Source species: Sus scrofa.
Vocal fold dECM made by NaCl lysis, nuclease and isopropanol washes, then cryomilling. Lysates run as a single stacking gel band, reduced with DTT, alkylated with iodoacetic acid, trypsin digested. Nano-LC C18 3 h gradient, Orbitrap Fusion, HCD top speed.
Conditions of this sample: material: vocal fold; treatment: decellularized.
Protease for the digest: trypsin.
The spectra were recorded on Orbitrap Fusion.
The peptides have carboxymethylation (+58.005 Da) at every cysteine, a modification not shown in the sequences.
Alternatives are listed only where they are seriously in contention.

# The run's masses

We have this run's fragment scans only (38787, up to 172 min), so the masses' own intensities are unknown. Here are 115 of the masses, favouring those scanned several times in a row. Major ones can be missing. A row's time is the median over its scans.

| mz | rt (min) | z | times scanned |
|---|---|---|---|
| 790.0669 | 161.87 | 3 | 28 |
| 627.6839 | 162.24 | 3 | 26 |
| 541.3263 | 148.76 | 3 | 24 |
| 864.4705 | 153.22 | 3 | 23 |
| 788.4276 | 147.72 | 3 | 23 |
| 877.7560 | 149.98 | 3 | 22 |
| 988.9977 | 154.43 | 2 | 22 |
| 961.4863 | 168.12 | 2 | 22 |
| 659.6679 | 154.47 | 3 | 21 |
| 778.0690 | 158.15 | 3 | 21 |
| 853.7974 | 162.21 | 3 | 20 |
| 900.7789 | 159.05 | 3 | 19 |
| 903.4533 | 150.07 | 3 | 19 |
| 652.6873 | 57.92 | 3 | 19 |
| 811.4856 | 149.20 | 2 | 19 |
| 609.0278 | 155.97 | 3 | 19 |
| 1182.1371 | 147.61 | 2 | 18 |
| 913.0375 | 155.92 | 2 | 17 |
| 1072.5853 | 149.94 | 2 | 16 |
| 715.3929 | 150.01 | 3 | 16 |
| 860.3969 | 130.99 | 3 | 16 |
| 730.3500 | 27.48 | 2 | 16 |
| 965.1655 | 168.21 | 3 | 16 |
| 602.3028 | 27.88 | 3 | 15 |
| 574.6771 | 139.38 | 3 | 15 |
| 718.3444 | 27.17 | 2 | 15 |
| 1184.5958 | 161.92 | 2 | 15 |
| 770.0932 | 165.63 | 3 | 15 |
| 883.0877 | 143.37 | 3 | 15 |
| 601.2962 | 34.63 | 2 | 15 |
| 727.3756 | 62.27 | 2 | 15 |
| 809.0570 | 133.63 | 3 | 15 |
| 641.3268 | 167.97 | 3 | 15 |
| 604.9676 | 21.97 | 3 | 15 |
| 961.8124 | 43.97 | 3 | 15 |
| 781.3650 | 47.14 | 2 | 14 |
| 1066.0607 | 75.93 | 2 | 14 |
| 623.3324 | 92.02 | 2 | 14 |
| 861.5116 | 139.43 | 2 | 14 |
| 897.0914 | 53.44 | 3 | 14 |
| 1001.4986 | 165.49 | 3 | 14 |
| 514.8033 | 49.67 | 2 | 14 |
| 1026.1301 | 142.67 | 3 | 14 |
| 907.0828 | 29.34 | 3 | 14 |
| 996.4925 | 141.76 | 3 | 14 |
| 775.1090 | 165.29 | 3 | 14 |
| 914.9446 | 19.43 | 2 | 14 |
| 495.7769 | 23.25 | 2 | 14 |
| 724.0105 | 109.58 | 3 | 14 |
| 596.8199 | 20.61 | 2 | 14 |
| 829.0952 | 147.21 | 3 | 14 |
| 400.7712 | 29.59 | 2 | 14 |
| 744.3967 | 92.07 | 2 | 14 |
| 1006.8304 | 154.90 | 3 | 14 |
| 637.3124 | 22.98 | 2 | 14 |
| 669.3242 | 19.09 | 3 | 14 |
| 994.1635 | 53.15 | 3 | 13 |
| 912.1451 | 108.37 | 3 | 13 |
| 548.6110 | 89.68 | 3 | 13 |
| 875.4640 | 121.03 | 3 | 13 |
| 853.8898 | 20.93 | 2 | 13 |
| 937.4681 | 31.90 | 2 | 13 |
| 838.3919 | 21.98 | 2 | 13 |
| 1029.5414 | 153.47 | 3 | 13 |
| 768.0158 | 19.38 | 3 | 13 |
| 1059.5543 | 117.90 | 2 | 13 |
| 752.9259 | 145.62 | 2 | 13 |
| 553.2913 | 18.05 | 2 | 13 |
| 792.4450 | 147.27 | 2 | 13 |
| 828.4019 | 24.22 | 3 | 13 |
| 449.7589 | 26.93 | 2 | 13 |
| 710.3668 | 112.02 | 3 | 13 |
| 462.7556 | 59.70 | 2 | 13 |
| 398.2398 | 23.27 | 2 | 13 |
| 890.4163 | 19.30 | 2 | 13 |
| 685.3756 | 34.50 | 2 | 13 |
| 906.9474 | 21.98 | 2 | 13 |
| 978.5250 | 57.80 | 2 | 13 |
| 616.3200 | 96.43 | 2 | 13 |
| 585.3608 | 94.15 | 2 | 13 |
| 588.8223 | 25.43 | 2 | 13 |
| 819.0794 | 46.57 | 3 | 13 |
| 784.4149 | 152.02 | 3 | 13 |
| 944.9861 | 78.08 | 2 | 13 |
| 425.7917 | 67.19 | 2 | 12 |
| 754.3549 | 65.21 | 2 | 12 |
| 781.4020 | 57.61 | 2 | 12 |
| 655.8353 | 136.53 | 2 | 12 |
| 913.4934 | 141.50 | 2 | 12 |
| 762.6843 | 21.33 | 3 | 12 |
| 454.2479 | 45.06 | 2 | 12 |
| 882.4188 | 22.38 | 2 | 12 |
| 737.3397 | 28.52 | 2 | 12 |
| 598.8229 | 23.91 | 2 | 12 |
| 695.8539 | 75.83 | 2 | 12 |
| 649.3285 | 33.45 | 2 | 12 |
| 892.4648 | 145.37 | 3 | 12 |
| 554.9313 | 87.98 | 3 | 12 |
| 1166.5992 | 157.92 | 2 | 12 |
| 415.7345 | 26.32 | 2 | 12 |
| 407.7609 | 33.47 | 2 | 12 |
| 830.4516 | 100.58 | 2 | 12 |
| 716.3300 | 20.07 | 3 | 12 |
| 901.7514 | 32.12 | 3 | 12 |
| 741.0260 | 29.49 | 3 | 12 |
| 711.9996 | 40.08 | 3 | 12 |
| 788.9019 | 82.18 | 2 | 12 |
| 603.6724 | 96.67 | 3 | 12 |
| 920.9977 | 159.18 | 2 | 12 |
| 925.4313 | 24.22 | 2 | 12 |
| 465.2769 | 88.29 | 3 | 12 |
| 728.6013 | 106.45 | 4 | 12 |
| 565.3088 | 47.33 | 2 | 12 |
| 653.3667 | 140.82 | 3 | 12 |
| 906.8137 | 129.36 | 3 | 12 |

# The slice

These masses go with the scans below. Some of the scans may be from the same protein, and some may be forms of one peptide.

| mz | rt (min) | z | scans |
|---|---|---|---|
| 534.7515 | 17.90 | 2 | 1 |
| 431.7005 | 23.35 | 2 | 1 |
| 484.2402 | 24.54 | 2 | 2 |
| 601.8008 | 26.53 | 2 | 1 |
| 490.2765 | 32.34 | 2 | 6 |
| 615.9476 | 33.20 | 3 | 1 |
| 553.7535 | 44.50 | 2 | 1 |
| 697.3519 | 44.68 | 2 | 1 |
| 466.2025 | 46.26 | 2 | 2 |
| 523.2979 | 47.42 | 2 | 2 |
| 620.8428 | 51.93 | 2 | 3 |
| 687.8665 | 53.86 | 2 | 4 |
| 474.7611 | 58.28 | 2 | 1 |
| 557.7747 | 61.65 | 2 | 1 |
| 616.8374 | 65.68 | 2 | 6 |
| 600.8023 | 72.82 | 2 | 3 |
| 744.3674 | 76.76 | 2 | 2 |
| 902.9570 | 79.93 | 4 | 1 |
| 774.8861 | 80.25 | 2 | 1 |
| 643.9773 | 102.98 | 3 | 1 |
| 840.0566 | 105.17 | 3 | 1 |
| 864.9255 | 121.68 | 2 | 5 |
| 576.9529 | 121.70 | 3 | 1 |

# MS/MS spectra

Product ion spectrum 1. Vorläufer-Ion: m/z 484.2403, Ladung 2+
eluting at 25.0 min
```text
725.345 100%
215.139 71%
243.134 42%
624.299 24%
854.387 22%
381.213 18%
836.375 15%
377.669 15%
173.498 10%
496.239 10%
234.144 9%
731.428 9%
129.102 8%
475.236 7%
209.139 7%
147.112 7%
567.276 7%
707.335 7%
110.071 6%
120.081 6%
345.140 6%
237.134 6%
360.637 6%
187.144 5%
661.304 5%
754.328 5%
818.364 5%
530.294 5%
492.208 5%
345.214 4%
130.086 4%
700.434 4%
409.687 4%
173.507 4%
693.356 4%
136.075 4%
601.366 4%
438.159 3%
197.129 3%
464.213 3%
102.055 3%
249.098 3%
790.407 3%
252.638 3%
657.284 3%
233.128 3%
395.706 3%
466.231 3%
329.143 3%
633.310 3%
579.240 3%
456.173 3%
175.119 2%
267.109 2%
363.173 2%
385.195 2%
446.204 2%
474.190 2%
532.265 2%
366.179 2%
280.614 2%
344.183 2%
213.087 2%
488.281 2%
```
First choice: IETGADFSK
Conf.: confident
Runners-up: none
From: Titin (A0A480SN35)
Interpreted peaks: 102.055 -> imm E, 120.081 -> imm F, 129.102 -> y1-H2O+, 130.086 -> y1-NH3+, 147.112 -> y1+, 215.139 -> a2+, 234.144 -> y2+, 243.134 -> b2+, 344.183 -> b3+, 345.140 -> TGAD internal, 363.173 -> y7++, 381.213 -> y3+, 475.236 -> parent-H2O++, 496.239 -> y4+, 567.276 -> y5+, 624.299 -> y6+, 707.335 -> y7-H2O+, 725.345 -> y7+, 836.375 -> y8-H2O+, 854.387 -> y8+

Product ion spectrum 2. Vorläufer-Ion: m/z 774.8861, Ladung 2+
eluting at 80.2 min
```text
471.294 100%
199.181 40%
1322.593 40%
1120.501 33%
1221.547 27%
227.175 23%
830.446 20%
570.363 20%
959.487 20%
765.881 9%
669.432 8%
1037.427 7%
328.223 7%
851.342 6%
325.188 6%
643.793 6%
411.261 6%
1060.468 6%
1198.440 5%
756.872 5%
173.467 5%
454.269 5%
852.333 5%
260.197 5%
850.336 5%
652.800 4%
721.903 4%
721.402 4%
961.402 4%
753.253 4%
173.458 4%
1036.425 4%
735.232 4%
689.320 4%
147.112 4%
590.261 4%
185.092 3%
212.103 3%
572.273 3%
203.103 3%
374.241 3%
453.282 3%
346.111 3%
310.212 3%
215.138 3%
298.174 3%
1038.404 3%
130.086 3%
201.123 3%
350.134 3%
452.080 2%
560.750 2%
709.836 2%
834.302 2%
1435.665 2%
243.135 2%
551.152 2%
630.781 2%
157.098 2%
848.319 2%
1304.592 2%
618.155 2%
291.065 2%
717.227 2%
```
First choice: LLTTCECVVPNLK
Conf.: confident
Runners-up: none
From: Titin (A0A480SN35)
Interpreted peaks: 130.086 -> y1-NH3+, 147.112 -> y1+, 185.092 -> TT-H2O internal, 199.181 -> a2+, 203.103 -> TT internal, 212.103 -> PN internal, 215.138 -> LT internal, 227.175 -> b2+, 260.197 -> y2+, 291.065 -> CE internal, 310.212 -> b3-H2O+, 325.188 -> PNL internal, 328.223 -> b3+, 374.241 -> y3+, 411.261 -> b4-H2O+, 452.080 -> CEC internal, 453.282 -> y4-H2O+, 454.269 -> y4-NH3+, 471.294 -> y4+, 551.152 -> CECV internal, 560.750 -> y9++, 570.363 -> y5+, 572.273 -> b5-H2O+, 652.800 -> y11-H2O++, 669.432 -> y6+, 709.836 -> y12-NH3++, 765.881 -> parent-H2O++, 830.446 -> y7+, 959.487 -> y8+, 961.402 -> b8-H2O+, 1060.468 -> b9-H2O+, 1120.501 -> y9+, 1221.547 -> y10+, 1304.592 -> y11-H2O+, 1322.593 -> y11+, 1435.665 -> y12+

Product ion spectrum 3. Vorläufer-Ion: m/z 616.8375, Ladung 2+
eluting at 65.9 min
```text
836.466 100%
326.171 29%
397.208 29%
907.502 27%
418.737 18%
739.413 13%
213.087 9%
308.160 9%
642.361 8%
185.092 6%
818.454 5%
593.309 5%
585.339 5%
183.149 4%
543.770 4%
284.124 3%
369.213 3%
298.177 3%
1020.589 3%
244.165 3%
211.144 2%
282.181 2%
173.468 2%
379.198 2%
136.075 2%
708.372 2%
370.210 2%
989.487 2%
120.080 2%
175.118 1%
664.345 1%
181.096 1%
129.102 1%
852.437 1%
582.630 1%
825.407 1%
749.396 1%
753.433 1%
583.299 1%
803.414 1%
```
First choice: DPIAPPGPPFPK
Conf.: confident
Runners-up: none
From: Titin (A0A480SN35)
Interpreted peaks: 120.080 -> imm F, 129.102 -> y1-H2O+, 183.149 -> PI-CO internal, 185.092 -> a2+, 211.144 -> PI internal, 213.087 -> b2+, 244.165 -> y2+, 282.181 -> PIA internal, 298.177 -> a3+, 308.160 -> b3-H2O+, 326.171 -> b3+, 369.213 -> a4+, 370.210 -> y7++, 379.198 -> b4-H2O+, 397.208 -> b4+, 418.737 -> y8++, 585.339 -> y5+, 593.309 -> PPGPPF internal, 642.361 -> y6+, 739.413 -> y7+, 836.466 -> y8+, 907.502 -> y9+, 1020.589 -> y10+

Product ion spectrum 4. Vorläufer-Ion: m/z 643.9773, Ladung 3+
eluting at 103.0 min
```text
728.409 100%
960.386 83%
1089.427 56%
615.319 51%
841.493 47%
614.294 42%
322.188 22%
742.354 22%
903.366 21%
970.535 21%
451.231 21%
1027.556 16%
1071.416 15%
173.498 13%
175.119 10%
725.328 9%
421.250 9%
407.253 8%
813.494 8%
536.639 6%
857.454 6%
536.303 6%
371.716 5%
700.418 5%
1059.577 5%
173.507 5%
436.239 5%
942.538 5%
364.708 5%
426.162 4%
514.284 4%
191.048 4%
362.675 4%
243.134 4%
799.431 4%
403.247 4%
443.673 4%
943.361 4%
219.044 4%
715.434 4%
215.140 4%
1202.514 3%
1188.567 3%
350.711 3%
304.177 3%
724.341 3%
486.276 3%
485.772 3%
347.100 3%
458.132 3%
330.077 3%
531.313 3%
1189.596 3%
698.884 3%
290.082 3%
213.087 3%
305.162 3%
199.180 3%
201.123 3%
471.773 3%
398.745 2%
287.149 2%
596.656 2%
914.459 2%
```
First choice: FRVPDLLEGCQYEFR
Conf.: confident
Runners-up: none
From: Titin (A0A480SN35)
Interpreted peaks: 175.119 -> y1+, 191.048 -> GC-CO internal, 213.087 -> PD internal, 215.140 -> LE-CO internal, 219.044 -> GC internal, 243.134 -> LE internal, 287.149 -> b2-NH3+, 290.082 -> CQ internal, 304.177 -> b2+, 305.162 -> y2-NH3+, 322.188 -> y2+, 347.100 -> GCQ internal, 362.675 -> y5-H2O++, 364.708 -> b6++, 403.247 -> b3+, 421.250 -> b7++, 443.673 -> y6-NH3++, 451.231 -> y3+, 485.772 -> b8++, 486.276 -> b8++ 13C, 514.284 -> b9++, 614.294 -> y4+, 615.319 -> b5+, 700.418 -> a6+, 724.341 -> y5-H2O+, 725.328 -> y5-NH3+, 728.409 -> b6+, 742.354 -> y5+, 813.494 -> a7+, 841.493 -> b7+, 903.366 -> y6+, 942.538 -> a8+, 943.361 -> y7-NH3+, 960.386 -> y7+, 970.535 -> b8+, 1027.556 -> b9+, 1071.416 -> y8-H2O+, 1089.427 -> y8+, 1188.567 -> b10+, 1202.514 -> y9+

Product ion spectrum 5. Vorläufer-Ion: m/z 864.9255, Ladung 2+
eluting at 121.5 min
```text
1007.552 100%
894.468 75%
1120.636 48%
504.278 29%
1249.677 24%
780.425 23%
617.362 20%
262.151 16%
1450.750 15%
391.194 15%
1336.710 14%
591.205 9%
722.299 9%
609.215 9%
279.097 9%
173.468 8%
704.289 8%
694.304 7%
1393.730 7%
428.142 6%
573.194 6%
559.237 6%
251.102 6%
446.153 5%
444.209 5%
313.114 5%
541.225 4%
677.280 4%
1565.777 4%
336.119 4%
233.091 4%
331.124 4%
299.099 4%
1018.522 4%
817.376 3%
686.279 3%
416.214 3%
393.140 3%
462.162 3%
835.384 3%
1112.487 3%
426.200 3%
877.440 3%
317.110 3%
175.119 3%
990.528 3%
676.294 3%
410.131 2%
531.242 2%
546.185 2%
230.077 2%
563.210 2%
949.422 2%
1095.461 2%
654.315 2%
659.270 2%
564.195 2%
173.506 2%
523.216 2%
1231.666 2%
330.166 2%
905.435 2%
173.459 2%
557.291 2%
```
First choice: YDGGSEIINYILESR
Conf.: confident
Runners-up: none
From: Titin (A0A480SN35)
Interpreted peaks: 175.119 -> y1+, 230.077 -> DGG internal, 251.102 -> a2+, 262.151 -> y2+, 279.097 -> b2+, 317.110 -> DGGS internal, 330.166 -> SEI internal, 331.124 -> GGSE internal, 336.119 -> b3+, 391.194 -> y3+, 393.140 -> b4+, 462.162 -> b5-H2O+, 504.278 -> y4+, 591.205 -> b6-H2O+, 609.215 -> b6+, 617.362 -> y5+, 694.304 -> a7+, 704.289 -> b7-H2O+, 722.299 -> b7+, 780.425 -> y6+, 817.376 -> b8-H2O+, 835.384 -> b8+, 877.440 -> y7-NH3+, 894.468 -> y7+, 949.422 -> b9+, 990.528 -> y8-NH3+, 1007.552 -> y8+, 1095.461 -> b10-NH3+, 1112.487 -> b10+, 1120.636 -> y9+, 1231.666 -> y10-H2O+, 1249.677 -> y10+, 1336.710 -> y11+, 1393.730 -> y12+, 1450.750 -> y13+, 1565.777 -> y14+

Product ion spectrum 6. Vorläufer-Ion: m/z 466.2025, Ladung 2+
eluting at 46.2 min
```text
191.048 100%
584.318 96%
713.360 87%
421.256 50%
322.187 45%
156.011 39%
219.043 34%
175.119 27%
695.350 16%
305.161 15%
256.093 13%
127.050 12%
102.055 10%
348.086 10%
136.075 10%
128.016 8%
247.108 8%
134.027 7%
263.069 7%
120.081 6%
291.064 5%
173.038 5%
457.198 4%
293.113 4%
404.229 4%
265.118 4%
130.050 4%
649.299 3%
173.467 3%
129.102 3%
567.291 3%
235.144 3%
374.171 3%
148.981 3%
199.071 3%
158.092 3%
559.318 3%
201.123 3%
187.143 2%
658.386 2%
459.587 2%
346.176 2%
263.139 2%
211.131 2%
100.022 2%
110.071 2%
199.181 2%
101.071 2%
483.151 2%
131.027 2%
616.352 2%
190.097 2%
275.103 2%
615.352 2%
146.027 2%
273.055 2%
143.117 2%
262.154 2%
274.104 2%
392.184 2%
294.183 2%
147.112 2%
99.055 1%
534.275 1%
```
First choice: GCEYVFR
Conf.: confident
Runners-up: none
From: Titin (A0A480SN35)
Interpreted peaks: 102.055 -> imm E, 120.081 -> imm F, 136.075 -> imm Y, 158.092 -> y1-NH3+, 175.119 -> y1+, 191.048 -> a2+, 219.043 -> b2+, 235.144 -> YV-CO internal, 263.069 -> CE-CO internal, 263.139 -> YV internal, 265.118 -> EY-CO internal, 273.055 -> CE-H2O internal, 275.103 -> EY-H2O internal, 291.064 -> CE internal, 293.113 -> EY internal, 305.161 -> y2-NH3+, 322.187 -> y2+, 348.086 -> b3+, 374.171 -> EYV-H2O internal, 392.184 -> EYV internal, 404.229 -> y3-NH3+, 421.256 -> y3+, 457.198 -> parent-H2O++, 567.291 -> y4-NH3+, 584.318 -> y4+, 695.350 -> y5-H2O+, 713.360 -> y5+

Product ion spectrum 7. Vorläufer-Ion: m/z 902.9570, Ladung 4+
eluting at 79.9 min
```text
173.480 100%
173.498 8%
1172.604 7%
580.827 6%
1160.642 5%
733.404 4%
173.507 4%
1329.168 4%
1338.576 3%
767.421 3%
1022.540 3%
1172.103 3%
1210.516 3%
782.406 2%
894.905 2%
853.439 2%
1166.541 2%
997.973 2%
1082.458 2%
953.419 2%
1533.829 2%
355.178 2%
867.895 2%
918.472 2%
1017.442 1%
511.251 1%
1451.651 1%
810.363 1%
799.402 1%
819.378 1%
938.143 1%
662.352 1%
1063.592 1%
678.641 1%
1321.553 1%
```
First choice: AMAINAAGVGPPSEPSDPAVAGDPIYPPGPPSRPEVK
Conf.: probable
Runners-up: none
From: Titin (A0A480SN35)
Interpreted peaks: 580.827 -> y11++, 662.352 -> y12++, 767.421 -> y14++, 799.402 -> b9+, 853.439 -> y16++, 918.472 -> y27+++, 1022.540 -> y20++, 1063.592 -> y10+, 1160.642 -> y11+, 1172.103 -> y23++, 1172.604 -> y23++ 13C, 1533.829 -> y14+

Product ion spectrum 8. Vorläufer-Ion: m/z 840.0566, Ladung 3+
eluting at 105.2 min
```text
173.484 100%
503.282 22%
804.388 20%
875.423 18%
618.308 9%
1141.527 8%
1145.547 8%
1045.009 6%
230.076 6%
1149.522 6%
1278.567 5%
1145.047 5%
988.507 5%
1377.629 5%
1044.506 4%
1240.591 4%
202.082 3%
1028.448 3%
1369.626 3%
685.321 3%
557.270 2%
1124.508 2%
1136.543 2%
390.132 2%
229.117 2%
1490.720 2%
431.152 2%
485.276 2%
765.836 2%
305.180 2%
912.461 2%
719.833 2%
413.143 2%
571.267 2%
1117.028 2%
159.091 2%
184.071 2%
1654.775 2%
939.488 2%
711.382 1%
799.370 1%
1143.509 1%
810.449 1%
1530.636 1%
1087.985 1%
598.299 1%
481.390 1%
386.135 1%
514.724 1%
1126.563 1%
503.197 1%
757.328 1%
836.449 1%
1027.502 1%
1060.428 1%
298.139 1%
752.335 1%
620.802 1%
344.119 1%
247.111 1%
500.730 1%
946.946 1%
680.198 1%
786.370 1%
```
First choice: NDGGSPVTHYIVECLAWDPTGTK
Conf.: confident
Runners-up: none
From: Titin (A0A480SN35)
Interpreted peaks: 159.091 -> imm W, 202.082 -> a2+, 229.117 -> VE internal, 230.076 -> b2+, 305.180 -> y3+, 344.119 -> b4+, 390.132 -> VEC internal, 413.143 -> b5-H2O+, 431.152 -> b5+, 485.276 -> y5-H2O+, 503.282 -> y5+, 514.724 -> b10++, 571.267 -> b11++, 598.299 -> PVTHY internal, 618.308 -> y6+, 620.802 -> b12++, 685.321 -> b13++, 711.382 -> PVTHYI internal, 765.836 -> b14++, 786.370 -> y7-H2O+, 804.388 -> y7+, 875.423 -> y8+, 988.507 -> y9+, 1028.448 -> b10+, 1044.506 -> y18++, 1045.009 -> y18++ 13C, 1124.508 -> b11-NH3+, 1136.543 -> y21-NH3++, 1141.527 -> b11+, 1145.047 -> y21++, 1145.547 -> y21++ 13C, 1149.522 -> y10+, 1240.591 -> b12+, 1278.567 -> y11+, 1369.626 -> b13+, 1377.629 -> y12+, 1490.720 -> y13+, 1530.636 -> b14+

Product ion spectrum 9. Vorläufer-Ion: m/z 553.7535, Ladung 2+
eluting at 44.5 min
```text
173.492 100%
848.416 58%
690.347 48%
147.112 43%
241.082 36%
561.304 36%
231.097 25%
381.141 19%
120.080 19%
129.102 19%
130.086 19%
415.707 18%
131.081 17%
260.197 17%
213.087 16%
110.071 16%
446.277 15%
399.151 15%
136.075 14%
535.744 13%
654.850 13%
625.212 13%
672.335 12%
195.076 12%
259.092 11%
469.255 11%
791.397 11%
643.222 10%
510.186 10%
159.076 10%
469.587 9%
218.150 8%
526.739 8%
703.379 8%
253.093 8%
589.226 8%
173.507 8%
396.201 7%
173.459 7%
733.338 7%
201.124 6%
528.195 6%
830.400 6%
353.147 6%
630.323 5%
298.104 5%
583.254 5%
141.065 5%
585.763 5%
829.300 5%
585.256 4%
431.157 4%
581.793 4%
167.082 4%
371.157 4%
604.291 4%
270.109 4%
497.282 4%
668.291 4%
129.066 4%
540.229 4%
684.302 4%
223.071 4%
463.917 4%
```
First choice: EEGTEDWIK
Conf.: confident
Runners-up: none
From: Titin (A0A480SN35)
Interpreted peaks: 129.102 -> y1-H2O+, 130.086 -> y1-NH3+, 131.081 -> GT-CO internal, 141.065 -> GT-H2O internal, 147.112 -> y1+, 159.076 -> GT internal, 231.097 -> a2+, 241.082 -> b2-H2O+, 259.092 -> b2+, 260.197 -> y2+, 298.104 -> b3-H2O+, 396.201 -> y6++, 399.151 -> b4-H2O+, 415.707 -> y7-H2O++, 431.157 -> EDW internal, 446.277 -> y3+, 528.195 -> b5-H2O+, 561.304 -> y4+, 643.222 -> b6-H2O+, 672.335 -> y5-H2O+, 690.347 -> y5+, 791.397 -> y6+, 829.300 -> b7-H2O+, 830.400 -> y7-H2O+, 848.416 -> y7+

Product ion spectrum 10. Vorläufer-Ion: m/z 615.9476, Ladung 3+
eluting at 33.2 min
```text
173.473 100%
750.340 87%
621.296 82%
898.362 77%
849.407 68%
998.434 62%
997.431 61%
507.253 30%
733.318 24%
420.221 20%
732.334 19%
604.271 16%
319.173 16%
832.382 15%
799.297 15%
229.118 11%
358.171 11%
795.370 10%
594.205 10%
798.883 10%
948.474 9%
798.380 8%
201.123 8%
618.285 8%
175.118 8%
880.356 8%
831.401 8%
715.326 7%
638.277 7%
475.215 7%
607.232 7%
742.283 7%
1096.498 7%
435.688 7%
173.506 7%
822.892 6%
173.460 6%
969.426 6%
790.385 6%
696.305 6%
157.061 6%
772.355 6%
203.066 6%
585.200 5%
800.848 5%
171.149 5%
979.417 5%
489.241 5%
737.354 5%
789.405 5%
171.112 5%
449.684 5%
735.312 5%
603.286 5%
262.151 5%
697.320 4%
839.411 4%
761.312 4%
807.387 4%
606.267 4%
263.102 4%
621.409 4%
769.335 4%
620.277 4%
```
First choice: SDSGKYCVVVENSTGSR
Conf.: confident
Runners-up: none
From: Titin (A0A480SN35)
Interpreted peaks: 175.118 -> y1+, 201.123 -> VE-CO internal, 203.066 -> b2+, 229.118 -> VE internal, 262.151 -> y2+, 319.173 -> y3+, 420.221 -> y4+, 449.684 -> b8++, 475.215 -> b5+, 489.241 -> y5-H2O+, 507.253 -> y5+, 603.286 -> y6-H2O+, 604.271 -> y6-NH3+, 621.296 -> y6+, 638.277 -> b6+, 732.334 -> y7-H2O+, 733.318 -> y7-NH3+, 750.340 -> y7+, 799.297 -> b7+, 831.401 -> y8-H2O+, 832.382 -> y8-NH3+, 849.407 -> y8+, 880.356 -> b8-H2O+, 898.362 -> b8+, 948.474 -> y9+, 979.417 -> b9-H2O+, 997.431 -> b9+, 998.434 -> b9+ 13C, 1096.498 -> b10+

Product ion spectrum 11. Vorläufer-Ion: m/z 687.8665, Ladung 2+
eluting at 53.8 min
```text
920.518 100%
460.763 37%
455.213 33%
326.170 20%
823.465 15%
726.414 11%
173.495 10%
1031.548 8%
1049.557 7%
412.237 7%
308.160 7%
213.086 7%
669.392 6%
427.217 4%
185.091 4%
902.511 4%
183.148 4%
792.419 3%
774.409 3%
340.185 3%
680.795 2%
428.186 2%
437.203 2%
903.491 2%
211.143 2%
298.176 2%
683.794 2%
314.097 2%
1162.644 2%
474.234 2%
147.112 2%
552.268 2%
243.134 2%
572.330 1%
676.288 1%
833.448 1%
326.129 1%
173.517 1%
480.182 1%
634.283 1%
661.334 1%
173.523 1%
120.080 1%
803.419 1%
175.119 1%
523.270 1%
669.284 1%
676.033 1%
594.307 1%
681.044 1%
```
First choice: DPIEPPGPPTNLK
Conf.: confident
Runners-up: none
From: Titin (A0A480SN35)
Interpreted peaks: 147.112 -> y1+, 183.148 -> PI-CO internal, 185.091 -> a2+, 211.143 -> PI internal, 213.086 -> b2+, 243.134 -> IE internal, 298.176 -> a3+, 308.160 -> b3-H2O+, 326.170 -> b3+, 340.185 -> PIE internal, 412.237 -> y8++, 427.217 -> a4+, 437.203 -> b4-H2O+, 455.213 -> b4+, 460.763 -> y9++, 552.268 -> b5+, 669.392 -> y6+, 726.414 -> y7+, 823.465 -> y8+, 902.511 -> y9-H2O+, 903.491 -> y9-NH3+, 920.518 -> y9+, 1031.548 -> y10-H2O+, 1049.557 -> y10+, 1162.644 -> y11+

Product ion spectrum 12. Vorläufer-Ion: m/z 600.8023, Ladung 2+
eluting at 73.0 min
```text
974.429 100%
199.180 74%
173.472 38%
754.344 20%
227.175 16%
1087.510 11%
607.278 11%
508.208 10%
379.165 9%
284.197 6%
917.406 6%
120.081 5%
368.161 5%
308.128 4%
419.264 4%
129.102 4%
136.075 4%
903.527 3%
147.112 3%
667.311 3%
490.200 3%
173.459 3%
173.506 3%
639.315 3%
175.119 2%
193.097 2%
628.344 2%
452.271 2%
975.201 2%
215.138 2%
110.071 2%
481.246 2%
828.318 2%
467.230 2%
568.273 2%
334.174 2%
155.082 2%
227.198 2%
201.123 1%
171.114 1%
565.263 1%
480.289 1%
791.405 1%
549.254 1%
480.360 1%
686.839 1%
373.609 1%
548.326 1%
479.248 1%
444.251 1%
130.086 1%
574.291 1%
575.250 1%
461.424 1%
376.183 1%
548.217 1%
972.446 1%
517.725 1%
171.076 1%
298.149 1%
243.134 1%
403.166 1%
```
First choice: IIGYFVEACK
Conf.: confident
Runners-up: none
From: Titin (A0A480SN35)
Interpreted peaks: 120.081 -> imm F, 129.102 -> y1-H2O+, 130.086 -> y1-NH3+, 136.075 -> imm Y, 147.112 -> y1+, 171.114 -> IG internal, 199.180 -> a2+, 227.175 -> b2+, 284.197 -> b3+, 308.128 -> y2+, 334.174 -> IGY internal, 368.161 -> GYF internal, 379.165 -> y3+, 467.230 -> GYFV internal, 481.246 -> IGYF internal, 490.200 -> y4-H2O+, 508.208 -> y4+, 607.278 -> y5+, 754.344 -> y6+, 917.406 -> y7+, 974.429 -> y8+, 1087.510 -> y9+

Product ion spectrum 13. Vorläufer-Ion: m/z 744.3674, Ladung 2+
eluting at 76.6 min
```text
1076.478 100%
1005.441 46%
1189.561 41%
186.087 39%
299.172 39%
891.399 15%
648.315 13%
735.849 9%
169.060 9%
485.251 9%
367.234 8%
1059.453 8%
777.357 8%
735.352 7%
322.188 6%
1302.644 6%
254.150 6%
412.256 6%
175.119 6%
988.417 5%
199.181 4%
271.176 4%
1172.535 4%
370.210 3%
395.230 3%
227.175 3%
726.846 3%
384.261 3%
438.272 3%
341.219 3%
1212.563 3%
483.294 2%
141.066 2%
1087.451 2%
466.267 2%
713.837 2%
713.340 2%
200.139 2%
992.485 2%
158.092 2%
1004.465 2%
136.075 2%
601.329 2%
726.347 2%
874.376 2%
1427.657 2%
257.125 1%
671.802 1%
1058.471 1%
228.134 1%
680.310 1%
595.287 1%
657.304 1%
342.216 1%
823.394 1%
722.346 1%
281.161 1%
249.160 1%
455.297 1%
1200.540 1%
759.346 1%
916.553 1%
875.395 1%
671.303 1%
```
First choice: ANLLANNEYYFR
Conf.: confident
Runners-up: none
From: Titin (A0A480SN35)
Interpreted peaks: 136.075 -> imm Y, 158.092 -> a2+, 169.060 -> b2-NH3+, 175.119 -> y1+, 186.087 -> b2+, 199.181 -> LL-CO internal, 200.139 -> NL-CO internal, 227.175 -> LL internal, 228.134 -> NL internal, 271.176 -> a3+, 281.161 -> b3-H2O+, 299.172 -> b3+, 322.188 -> y2+, 341.219 -> NLL internal, 384.261 -> a4+, 395.230 -> b4-NH3+, 412.256 -> b4+, 455.297 -> a5+, 466.267 -> b5-NH3+, 483.294 -> b5+, 485.251 -> y3+, 595.287 -> y9++, 648.315 -> y4+, 735.849 -> parent-NH3++, 759.346 -> y5-H2O+, 777.357 -> y5+, 823.394 -> b8-NH3+, 874.376 -> y6-NH3+, 891.399 -> y6+, 988.417 -> y7-NH3+, 1005.441 -> y7+, 1058.471 -> y8-H2O+, 1059.453 -> y8-NH3+, 1076.478 -> y8+, 1172.535 -> y9-NH3+, 1189.561 -> y9+, 1302.644 -> y10+

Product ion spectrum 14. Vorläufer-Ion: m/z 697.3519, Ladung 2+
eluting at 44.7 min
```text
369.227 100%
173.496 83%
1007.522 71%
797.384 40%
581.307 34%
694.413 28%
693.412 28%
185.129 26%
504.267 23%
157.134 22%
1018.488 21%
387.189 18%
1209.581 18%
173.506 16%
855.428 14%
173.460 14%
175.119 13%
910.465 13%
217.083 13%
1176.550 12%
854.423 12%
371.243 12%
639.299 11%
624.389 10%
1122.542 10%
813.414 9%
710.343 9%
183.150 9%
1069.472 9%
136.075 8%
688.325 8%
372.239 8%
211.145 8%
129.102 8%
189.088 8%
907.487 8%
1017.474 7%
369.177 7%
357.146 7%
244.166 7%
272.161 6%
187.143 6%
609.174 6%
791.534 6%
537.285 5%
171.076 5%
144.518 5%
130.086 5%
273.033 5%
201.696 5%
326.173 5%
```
First choice: LASDPLSEPDPPR
Conf.: confident
Runners-up: none
From: Titin (A0A480SN35)
Interpreted peaks: 157.134 -> a2+, 175.119 -> y1+, 183.150 -> PL-CO internal, 185.129 -> b2+, 189.088 -> SE-CO internal, 211.145 -> PL internal, 217.083 -> SE internal, 244.166 -> a3+, 272.161 -> b3+, 326.173 -> DPL internal, 369.177 -> b4-H2O+, 369.227 -> y3+, 387.189 -> b4+, 504.267 -> y9++, 581.307 -> y5+, 639.299 -> PLSEPD internal, 710.343 -> y6+, 797.384 -> y7+, 813.414 -> b8+, 910.465 -> b9+, 1007.522 -> y9+, 1122.542 -> b11+, 1209.581 -> y11+

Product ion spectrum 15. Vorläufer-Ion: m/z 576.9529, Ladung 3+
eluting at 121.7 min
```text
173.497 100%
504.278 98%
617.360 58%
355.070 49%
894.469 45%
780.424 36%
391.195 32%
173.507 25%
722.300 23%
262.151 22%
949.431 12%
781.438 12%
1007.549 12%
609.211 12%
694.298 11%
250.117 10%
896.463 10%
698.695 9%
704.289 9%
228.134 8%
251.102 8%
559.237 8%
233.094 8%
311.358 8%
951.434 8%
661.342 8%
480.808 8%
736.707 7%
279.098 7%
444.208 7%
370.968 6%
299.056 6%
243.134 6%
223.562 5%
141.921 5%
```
Same neutral mass as scan 5, in a different charge state and at about the same time. Recurring here: scan 5's b9+, y2+, y3+, y4+, y5+, y6+, y7+ and y8+.
First choice: YDGGSEIINYILESR
Conf.: confident
Runners-up: none
From: Titin (A0A480SN35)
Interpreted peaks: 228.134 -> IN internal, 243.134 -> EI internal, 251.102 -> a2+, 262.151 -> y2+, 279.098 -> b2+, 391.195 -> y3+, 504.278 -> y4+, 609.211 -> b6+, 617.360 -> y5+, 704.289 -> b7-H2O+, 722.300 -> b7+, 780.424 -> y6+, 894.469 -> y7+, 949.431 -> b9+, 1007.549 -> y8+

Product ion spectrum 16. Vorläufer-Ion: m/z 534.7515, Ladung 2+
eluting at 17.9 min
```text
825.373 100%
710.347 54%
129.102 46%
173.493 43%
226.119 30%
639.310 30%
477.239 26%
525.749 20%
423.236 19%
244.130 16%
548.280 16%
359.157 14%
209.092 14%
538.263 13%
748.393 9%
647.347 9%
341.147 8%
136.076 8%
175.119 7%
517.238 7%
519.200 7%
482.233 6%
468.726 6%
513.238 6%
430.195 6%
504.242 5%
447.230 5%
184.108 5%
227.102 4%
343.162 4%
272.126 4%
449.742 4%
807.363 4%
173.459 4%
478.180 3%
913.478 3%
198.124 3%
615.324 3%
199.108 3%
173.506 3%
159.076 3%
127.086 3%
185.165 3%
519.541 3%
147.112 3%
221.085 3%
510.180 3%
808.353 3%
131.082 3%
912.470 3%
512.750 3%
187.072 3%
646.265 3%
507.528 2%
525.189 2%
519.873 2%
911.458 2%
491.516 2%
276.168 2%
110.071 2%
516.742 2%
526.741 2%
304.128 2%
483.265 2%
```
First choice: DKDATDFTR
Conf.: confident
Runners-up: none
From: Titin (A0A480SN35)
Interpreted peaks: 159.076 -> DA-CO internal, 175.119 -> y1+, 187.072 -> DA internal, 226.119 -> b2-H2O+, 227.102 -> b2-NH3+, 244.130 -> b2+, 276.168 -> y2+, 341.147 -> b3-H2O+, 359.157 -> b3+, 423.236 -> y3+, 430.195 -> b4+, 468.726 -> y8-NH3++, 477.239 -> y8++, 525.749 -> parent-H2O++, 538.263 -> y4+, 639.310 -> y5+, 646.265 -> b6+, 710.347 -> y6+, 807.363 -> y7-H2O+, 808.353 -> y7-NH3+, 825.373 -> y7+

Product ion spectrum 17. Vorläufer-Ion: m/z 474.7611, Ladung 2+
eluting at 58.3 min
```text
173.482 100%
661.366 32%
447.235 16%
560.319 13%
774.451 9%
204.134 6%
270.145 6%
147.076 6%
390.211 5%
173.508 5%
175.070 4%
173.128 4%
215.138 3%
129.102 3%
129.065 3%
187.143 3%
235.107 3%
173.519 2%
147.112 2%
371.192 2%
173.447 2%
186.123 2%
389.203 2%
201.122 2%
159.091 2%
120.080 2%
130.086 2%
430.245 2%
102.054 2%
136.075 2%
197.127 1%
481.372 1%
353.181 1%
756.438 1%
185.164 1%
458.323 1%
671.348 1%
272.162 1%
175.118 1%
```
First choice: SSITLGWGK
Conf.: confident
Runners-up: none
From: Titin (A0A480SN35)
Interpreted peaks: 129.102 -> y1-H2O+, 130.086 -> y1-NH3+, 147.076 -> a2+, 147.112 -> y1+, 159.091 -> imm W, 173.128 -> SI-CO internal, 175.070 -> b2+, 186.123 -> y2-H2O+, 187.143 -> IT-CO internal, 197.127 -> IT-H2O internal, 201.122 -> SI internal, 204.134 -> y2+, 215.138 -> IT internal, 270.145 -> b3-H2O+, 272.162 -> TLG internal, 371.192 -> b4-H2O+, 389.203 -> b4+, 390.211 -> y3+, 447.235 -> y4+, 560.319 -> y5+, 661.366 -> y6+, 756.438 -> y7-H2O+, 774.451 -> y7+

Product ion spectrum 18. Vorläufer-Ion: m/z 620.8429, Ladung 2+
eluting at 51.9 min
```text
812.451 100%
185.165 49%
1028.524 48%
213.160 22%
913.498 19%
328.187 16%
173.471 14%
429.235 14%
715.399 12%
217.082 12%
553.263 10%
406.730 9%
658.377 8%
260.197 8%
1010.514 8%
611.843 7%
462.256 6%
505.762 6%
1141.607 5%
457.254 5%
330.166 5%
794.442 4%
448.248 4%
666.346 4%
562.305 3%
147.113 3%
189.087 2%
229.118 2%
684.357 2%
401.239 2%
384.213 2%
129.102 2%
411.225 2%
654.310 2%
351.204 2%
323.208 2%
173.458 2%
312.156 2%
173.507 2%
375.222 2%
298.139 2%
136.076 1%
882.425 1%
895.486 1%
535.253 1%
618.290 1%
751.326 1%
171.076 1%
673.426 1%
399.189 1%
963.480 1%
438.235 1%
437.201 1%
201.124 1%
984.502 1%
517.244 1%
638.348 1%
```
First choice: VLDTPGPVSDLK
Conf.: confident
Runners-up: none
From: Titin (A0A480SN35)
Interpreted peaks: 129.102 -> y1-H2O+, 147.113 -> y1+, 185.165 -> a2+, 189.087 -> DT-CO internal, 201.124 -> LD-CO internal, 213.160 -> b2+, 217.082 -> DT internal, 229.118 -> LD internal, 260.197 -> y2+, 312.156 -> LDT-H2O internal, 328.187 -> b3+, 330.166 -> LDT internal, 351.204 -> PGPV internal, 375.222 -> y3+, 399.189 -> PVSD internal, 401.239 -> a4+, 406.730 -> y8++, 411.225 -> b4-H2O+, 429.235 -> b4+, 438.235 -> PGPVS internal, 448.248 -> y9-H2O++, 457.254 -> y9++, 462.256 -> y4+, 505.762 -> y10-H2O++, 553.263 -> PGPVSD internal, 562.305 -> y11-H2O++, 611.843 -> parent-H2O++, 658.377 -> y6+, 715.399 -> y7+, 794.442 -> y8-H2O+, 812.451 -> y8+, 895.486 -> y9-H2O+, 913.498 -> y9+, 963.480 -> b10-H2O+, 1010.514 -> y10-H2O+, 1028.524 -> y10+, 1141.607 -> y11+

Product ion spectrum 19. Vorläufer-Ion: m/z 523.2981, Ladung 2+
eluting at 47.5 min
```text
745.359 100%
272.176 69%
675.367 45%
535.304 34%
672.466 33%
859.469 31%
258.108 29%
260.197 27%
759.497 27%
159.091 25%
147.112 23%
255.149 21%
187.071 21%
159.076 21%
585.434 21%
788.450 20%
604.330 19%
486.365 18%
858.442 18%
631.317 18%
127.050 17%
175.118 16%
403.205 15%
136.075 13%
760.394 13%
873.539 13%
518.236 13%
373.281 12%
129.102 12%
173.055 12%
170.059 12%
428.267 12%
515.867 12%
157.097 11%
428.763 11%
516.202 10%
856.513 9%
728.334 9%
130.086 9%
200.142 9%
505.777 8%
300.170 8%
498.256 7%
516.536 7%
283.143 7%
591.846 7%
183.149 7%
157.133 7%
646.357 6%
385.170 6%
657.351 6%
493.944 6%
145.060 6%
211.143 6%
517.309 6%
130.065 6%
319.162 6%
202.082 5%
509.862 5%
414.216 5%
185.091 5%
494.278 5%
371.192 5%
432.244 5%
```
First choice: GDNSSVLIIK
Conf.: confident
Runners-up: none
From: Titin (A0A480SN35)
Interpreted peaks: 129.102 -> y1-H2O+, 130.086 -> y1-NH3+, 145.060 -> a2+, 147.112 -> y1+, 173.055 -> b2+, 260.197 -> y2+, 373.281 -> y3+, 428.267 -> y8-H2O++, 428.763 -> y8-NH3++, 486.365 -> y4+, 585.434 -> y5+, 672.466 -> y6+, 759.497 -> y7+, 856.513 -> y8-NH3+, 873.539 -> y8+
Another precursor seems to contribute: WINLDNNR (2+), giving 175.118 -> y1+, 300.170 -> b2+, 403.205 -> y3+, 414.216 -> b3+, 631.317 -> y5+, 745.359 -> y6+, 858.442 -> y7+

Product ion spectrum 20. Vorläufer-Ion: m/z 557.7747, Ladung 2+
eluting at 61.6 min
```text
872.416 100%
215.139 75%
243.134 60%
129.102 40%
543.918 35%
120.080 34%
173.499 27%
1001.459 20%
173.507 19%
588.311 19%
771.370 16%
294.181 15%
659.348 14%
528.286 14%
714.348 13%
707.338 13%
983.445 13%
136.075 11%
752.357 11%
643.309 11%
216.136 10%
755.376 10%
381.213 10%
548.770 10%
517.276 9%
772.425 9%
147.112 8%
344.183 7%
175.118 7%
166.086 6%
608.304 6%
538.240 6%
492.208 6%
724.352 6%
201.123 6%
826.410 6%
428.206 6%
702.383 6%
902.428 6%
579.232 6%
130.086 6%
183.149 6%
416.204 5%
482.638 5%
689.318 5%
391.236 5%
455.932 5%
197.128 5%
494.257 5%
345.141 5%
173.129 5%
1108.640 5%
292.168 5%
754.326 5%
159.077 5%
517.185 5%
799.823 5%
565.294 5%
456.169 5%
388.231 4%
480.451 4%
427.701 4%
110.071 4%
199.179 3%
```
Against scan 1, the neutral mass is about 147.07 Da heavier. The peaks in common include that scan's b2+ and b3+. Shifted by that mass: that scan's y1+ to 294.181 (y2+ here), y2+ to 381.213 (y3+ here), y3+ to 528.286 (y4+ here), y4+ to 643.309 (y5+ here), y5+ to 714.348 (y6+ here).
First choice: IETGADFSKF
Conf.: confident
Runners-up: none
From: Titin (A0A480SN35)
Interpreted peaks: 120.080 -> imm F, 159.077 -> TG internal, 166.086 -> y1+, 215.139 -> a2+, 216.136 -> SK internal, 243.134 -> b2+, 294.181 -> y2+, 344.183 -> b3+, 345.141 -> TGAD internal, 381.213 -> y3+, 427.701 -> y8-H2O++, 528.286 -> y4+, 548.770 -> parent-H2O++, 643.309 -> y5+, 714.348 -> y6+, 771.370 -> y7+, 872.416 -> y8+, 983.445 -> y9-H2O+, 1001.459 -> y9+

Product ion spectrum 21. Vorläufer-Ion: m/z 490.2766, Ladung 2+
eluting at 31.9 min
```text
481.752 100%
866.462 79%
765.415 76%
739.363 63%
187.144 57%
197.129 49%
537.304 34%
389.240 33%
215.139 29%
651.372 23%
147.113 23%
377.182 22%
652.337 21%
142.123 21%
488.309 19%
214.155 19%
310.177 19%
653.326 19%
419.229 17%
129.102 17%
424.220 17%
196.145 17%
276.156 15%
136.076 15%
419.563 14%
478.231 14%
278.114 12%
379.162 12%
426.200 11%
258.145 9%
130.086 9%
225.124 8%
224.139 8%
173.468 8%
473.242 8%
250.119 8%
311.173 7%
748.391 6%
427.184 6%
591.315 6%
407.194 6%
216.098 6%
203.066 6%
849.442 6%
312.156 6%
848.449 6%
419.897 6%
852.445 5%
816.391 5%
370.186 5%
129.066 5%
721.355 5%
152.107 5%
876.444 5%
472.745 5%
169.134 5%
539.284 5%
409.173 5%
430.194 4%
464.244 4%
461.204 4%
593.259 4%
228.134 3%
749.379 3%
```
First choice: ITNYVIEK
Conf.: confident
Runners-up: none
From: Titin (A0A480SN35)
Interpreted peaks: 129.102 -> y1-H2O+, 130.086 -> y1-NH3+, 136.076 -> imm Y, 147.113 -> y1+, 187.144 -> a2+, 197.129 -> b2-H2O+, 215.139 -> b2+, 216.098 -> TN internal, 250.119 -> NY-CO internal, 258.145 -> y2-H2O+, 276.156 -> y2+, 278.114 -> NY internal, 311.173 -> b3-H2O+, 312.156 -> b3-NH3+, 377.182 -> NYV internal, 379.162 -> TNY internal, 389.240 -> y3+, 478.231 -> TNYV internal, 488.309 -> y4+, 591.315 -> b5+, 651.372 -> y5+, 748.391 -> y6-NH3+, 765.415 -> y6+, 848.449 -> y7-H2O+, 849.442 -> y7-NH3+, 866.462 -> y7+

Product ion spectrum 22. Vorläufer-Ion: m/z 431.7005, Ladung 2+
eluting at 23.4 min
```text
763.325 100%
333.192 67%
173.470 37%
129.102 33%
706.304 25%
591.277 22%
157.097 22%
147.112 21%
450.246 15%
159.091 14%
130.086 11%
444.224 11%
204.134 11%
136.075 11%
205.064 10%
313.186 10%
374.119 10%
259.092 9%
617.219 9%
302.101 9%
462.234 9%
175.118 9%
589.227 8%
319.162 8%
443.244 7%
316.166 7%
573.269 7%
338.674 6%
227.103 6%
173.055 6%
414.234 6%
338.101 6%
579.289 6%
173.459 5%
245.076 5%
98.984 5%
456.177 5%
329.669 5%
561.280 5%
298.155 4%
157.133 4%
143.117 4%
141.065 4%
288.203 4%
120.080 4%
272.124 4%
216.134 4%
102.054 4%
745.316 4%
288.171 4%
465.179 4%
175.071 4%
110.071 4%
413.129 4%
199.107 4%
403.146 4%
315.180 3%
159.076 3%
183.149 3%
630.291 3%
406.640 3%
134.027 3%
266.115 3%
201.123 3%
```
First choice: VGDEEWK
Conf.: confident
Runners-up: none
From: Titin (A0A480SN35)
Interpreted peaks: 102.054 -> imm E, 129.102 -> a2+, 130.086 -> y1-NH3+, 147.112 -> y1+, 157.097 -> b2+, 159.091 -> imm W, 173.055 -> GD internal, 245.076 -> DE internal, 259.092 -> EE internal, 272.124 -> b3+, 315.180 -> y2-H2O+, 316.166 -> y2-NH3+, 333.192 -> y2+, 374.119 -> DEE internal, 444.224 -> y3-H2O+, 462.234 -> y3+, 573.269 -> y4-H2O+, 591.277 -> y4+, 706.304 -> y5+, 745.316 -> y6-H2O+, 763.325 -> y6+

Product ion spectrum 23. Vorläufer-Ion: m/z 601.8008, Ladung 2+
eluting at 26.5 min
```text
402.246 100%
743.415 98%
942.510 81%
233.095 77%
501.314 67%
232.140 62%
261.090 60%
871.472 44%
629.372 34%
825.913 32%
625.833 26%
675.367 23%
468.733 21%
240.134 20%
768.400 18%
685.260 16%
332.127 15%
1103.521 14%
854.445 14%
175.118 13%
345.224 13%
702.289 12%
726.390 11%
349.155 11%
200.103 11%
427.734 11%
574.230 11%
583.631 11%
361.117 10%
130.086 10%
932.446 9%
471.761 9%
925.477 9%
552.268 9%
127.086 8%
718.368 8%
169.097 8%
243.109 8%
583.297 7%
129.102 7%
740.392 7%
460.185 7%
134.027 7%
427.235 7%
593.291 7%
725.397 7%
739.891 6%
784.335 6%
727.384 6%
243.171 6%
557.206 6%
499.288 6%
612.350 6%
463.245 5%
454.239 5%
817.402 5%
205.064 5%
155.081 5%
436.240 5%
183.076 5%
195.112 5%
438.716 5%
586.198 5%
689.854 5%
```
First choice: VCAQNQVGIGR
Conf.: confident
Runners-up: none
From: Titin (A0A480SN35)
Interpreted peaks: 175.118 -> y1+, 200.103 -> AQ internal, 232.140 -> y2+, 233.095 -> a2+, 243.109 -> QN internal, 261.090 -> b2+, 332.127 -> b3+, 345.224 -> y3+, 361.117 -> CAQ internal, 402.246 -> y4+, 436.240 -> y8++, 460.185 -> b4+, 463.245 -> y9-NH3++, 471.761 -> y9++, 501.314 -> y5+, 552.268 -> y10++, 557.206 -> b5-NH3+, 574.230 -> b5+, 593.291 -> parent-NH3++, 612.350 -> y6-NH3+, 629.372 -> y6+, 685.260 -> b6-NH3+, 702.289 -> b6+, 726.390 -> y7-NH3+, 743.415 -> y7+, 784.335 -> b7-NH3+, 854.445 -> y8-NH3+, 871.472 -> y8+, 925.477 -> y9-NH3+, 942.510 -> y9+, 1103.521 -> y10+

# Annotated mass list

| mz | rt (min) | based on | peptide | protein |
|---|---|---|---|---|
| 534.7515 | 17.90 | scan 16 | DKDATDFTR | Titin (A0A480SN35) |
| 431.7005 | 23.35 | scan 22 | VGDEEWK | Titin (A0A480SN35) |
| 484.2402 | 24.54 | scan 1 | IETGADFSK | Titin (A0A480SN35) |
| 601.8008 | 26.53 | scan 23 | VCAQNQVGIGR | Titin (A0A480SN35) |
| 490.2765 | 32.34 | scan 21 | ITNYVIEK | Titin (A0A480SN35) |
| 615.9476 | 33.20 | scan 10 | SDSGKYCVVVENSTGSR | Titin (A0A480SN35) |
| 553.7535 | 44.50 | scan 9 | EEGTEDWIK | Titin (A0A480SN35) |
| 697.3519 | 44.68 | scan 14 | LASDPLSEPDPPR | Titin (A0A480SN35) |
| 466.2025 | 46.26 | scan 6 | GCEYVFR | Titin (A0A480SN35) |
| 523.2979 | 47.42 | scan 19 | GDNSSVLIIK | Titin (A0A480SN35) |
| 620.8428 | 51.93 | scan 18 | VLDTPGPVSDLK | Titin (A0A480SN35) |
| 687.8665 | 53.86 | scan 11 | DPIEPPGPPTNLK | Titin (A0A480SN35) |
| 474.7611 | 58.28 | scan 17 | SSITLGWGK | Titin (A0A480SN35) |
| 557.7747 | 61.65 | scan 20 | IETGADFSKF | Titin (A0A480SN35) |
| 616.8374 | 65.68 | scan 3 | DPIAPPGPPFPK | Titin (A0A480SN35) |
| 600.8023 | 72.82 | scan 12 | IIGYFVEACK | Titin (A0A480SN35) |
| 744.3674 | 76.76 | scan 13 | ANLLANNEYYFR | Titin (A0A480SN35) |
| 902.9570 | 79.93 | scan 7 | AMAINAAGVGPPSEPSDPAVAGDPIYPPGPPSRPEVK | Titin (A0A480SN35) |
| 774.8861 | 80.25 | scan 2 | LLTTCECVVPNLK | Titin (A0A480SN35) |
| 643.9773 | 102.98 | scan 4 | FRVPDLLEGCQYEFR | Titin (A0A480SN35) |
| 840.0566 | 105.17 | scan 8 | NDGGSPVTHYIVECLAWDPTGTK | Titin (A0A480SN35) |
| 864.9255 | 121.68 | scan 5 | YDGGSEIINYILESR | Titin (A0A480SN35) |
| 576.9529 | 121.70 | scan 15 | YDGGSEIINYILESR | Titin (A0A480SN35) |

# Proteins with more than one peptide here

- Scans 1, 2, 3, 4, 5, 6, 7, 8, 9, 10, 11, 12, 13, 14, 15, 16, 17, 18, 19, 20, 21, 22 and 23: 22 peptides of Titin (A0A480SN35). These scans cover residues 10453-10489, 10535-10547, 10812-10834, 11024-11031, 11192-11203, 11517-11531, 11659-11675, 11846-11860, 11929-11935, 12225-12233, 12446-12452, 12837-12848, 13013-13021, 13027-13036, 13267-13279, 13286-13294, 13352-13362, 13470-13481, 13566-13578, 13725-13734 and 13996-14005 of its 28113 residues.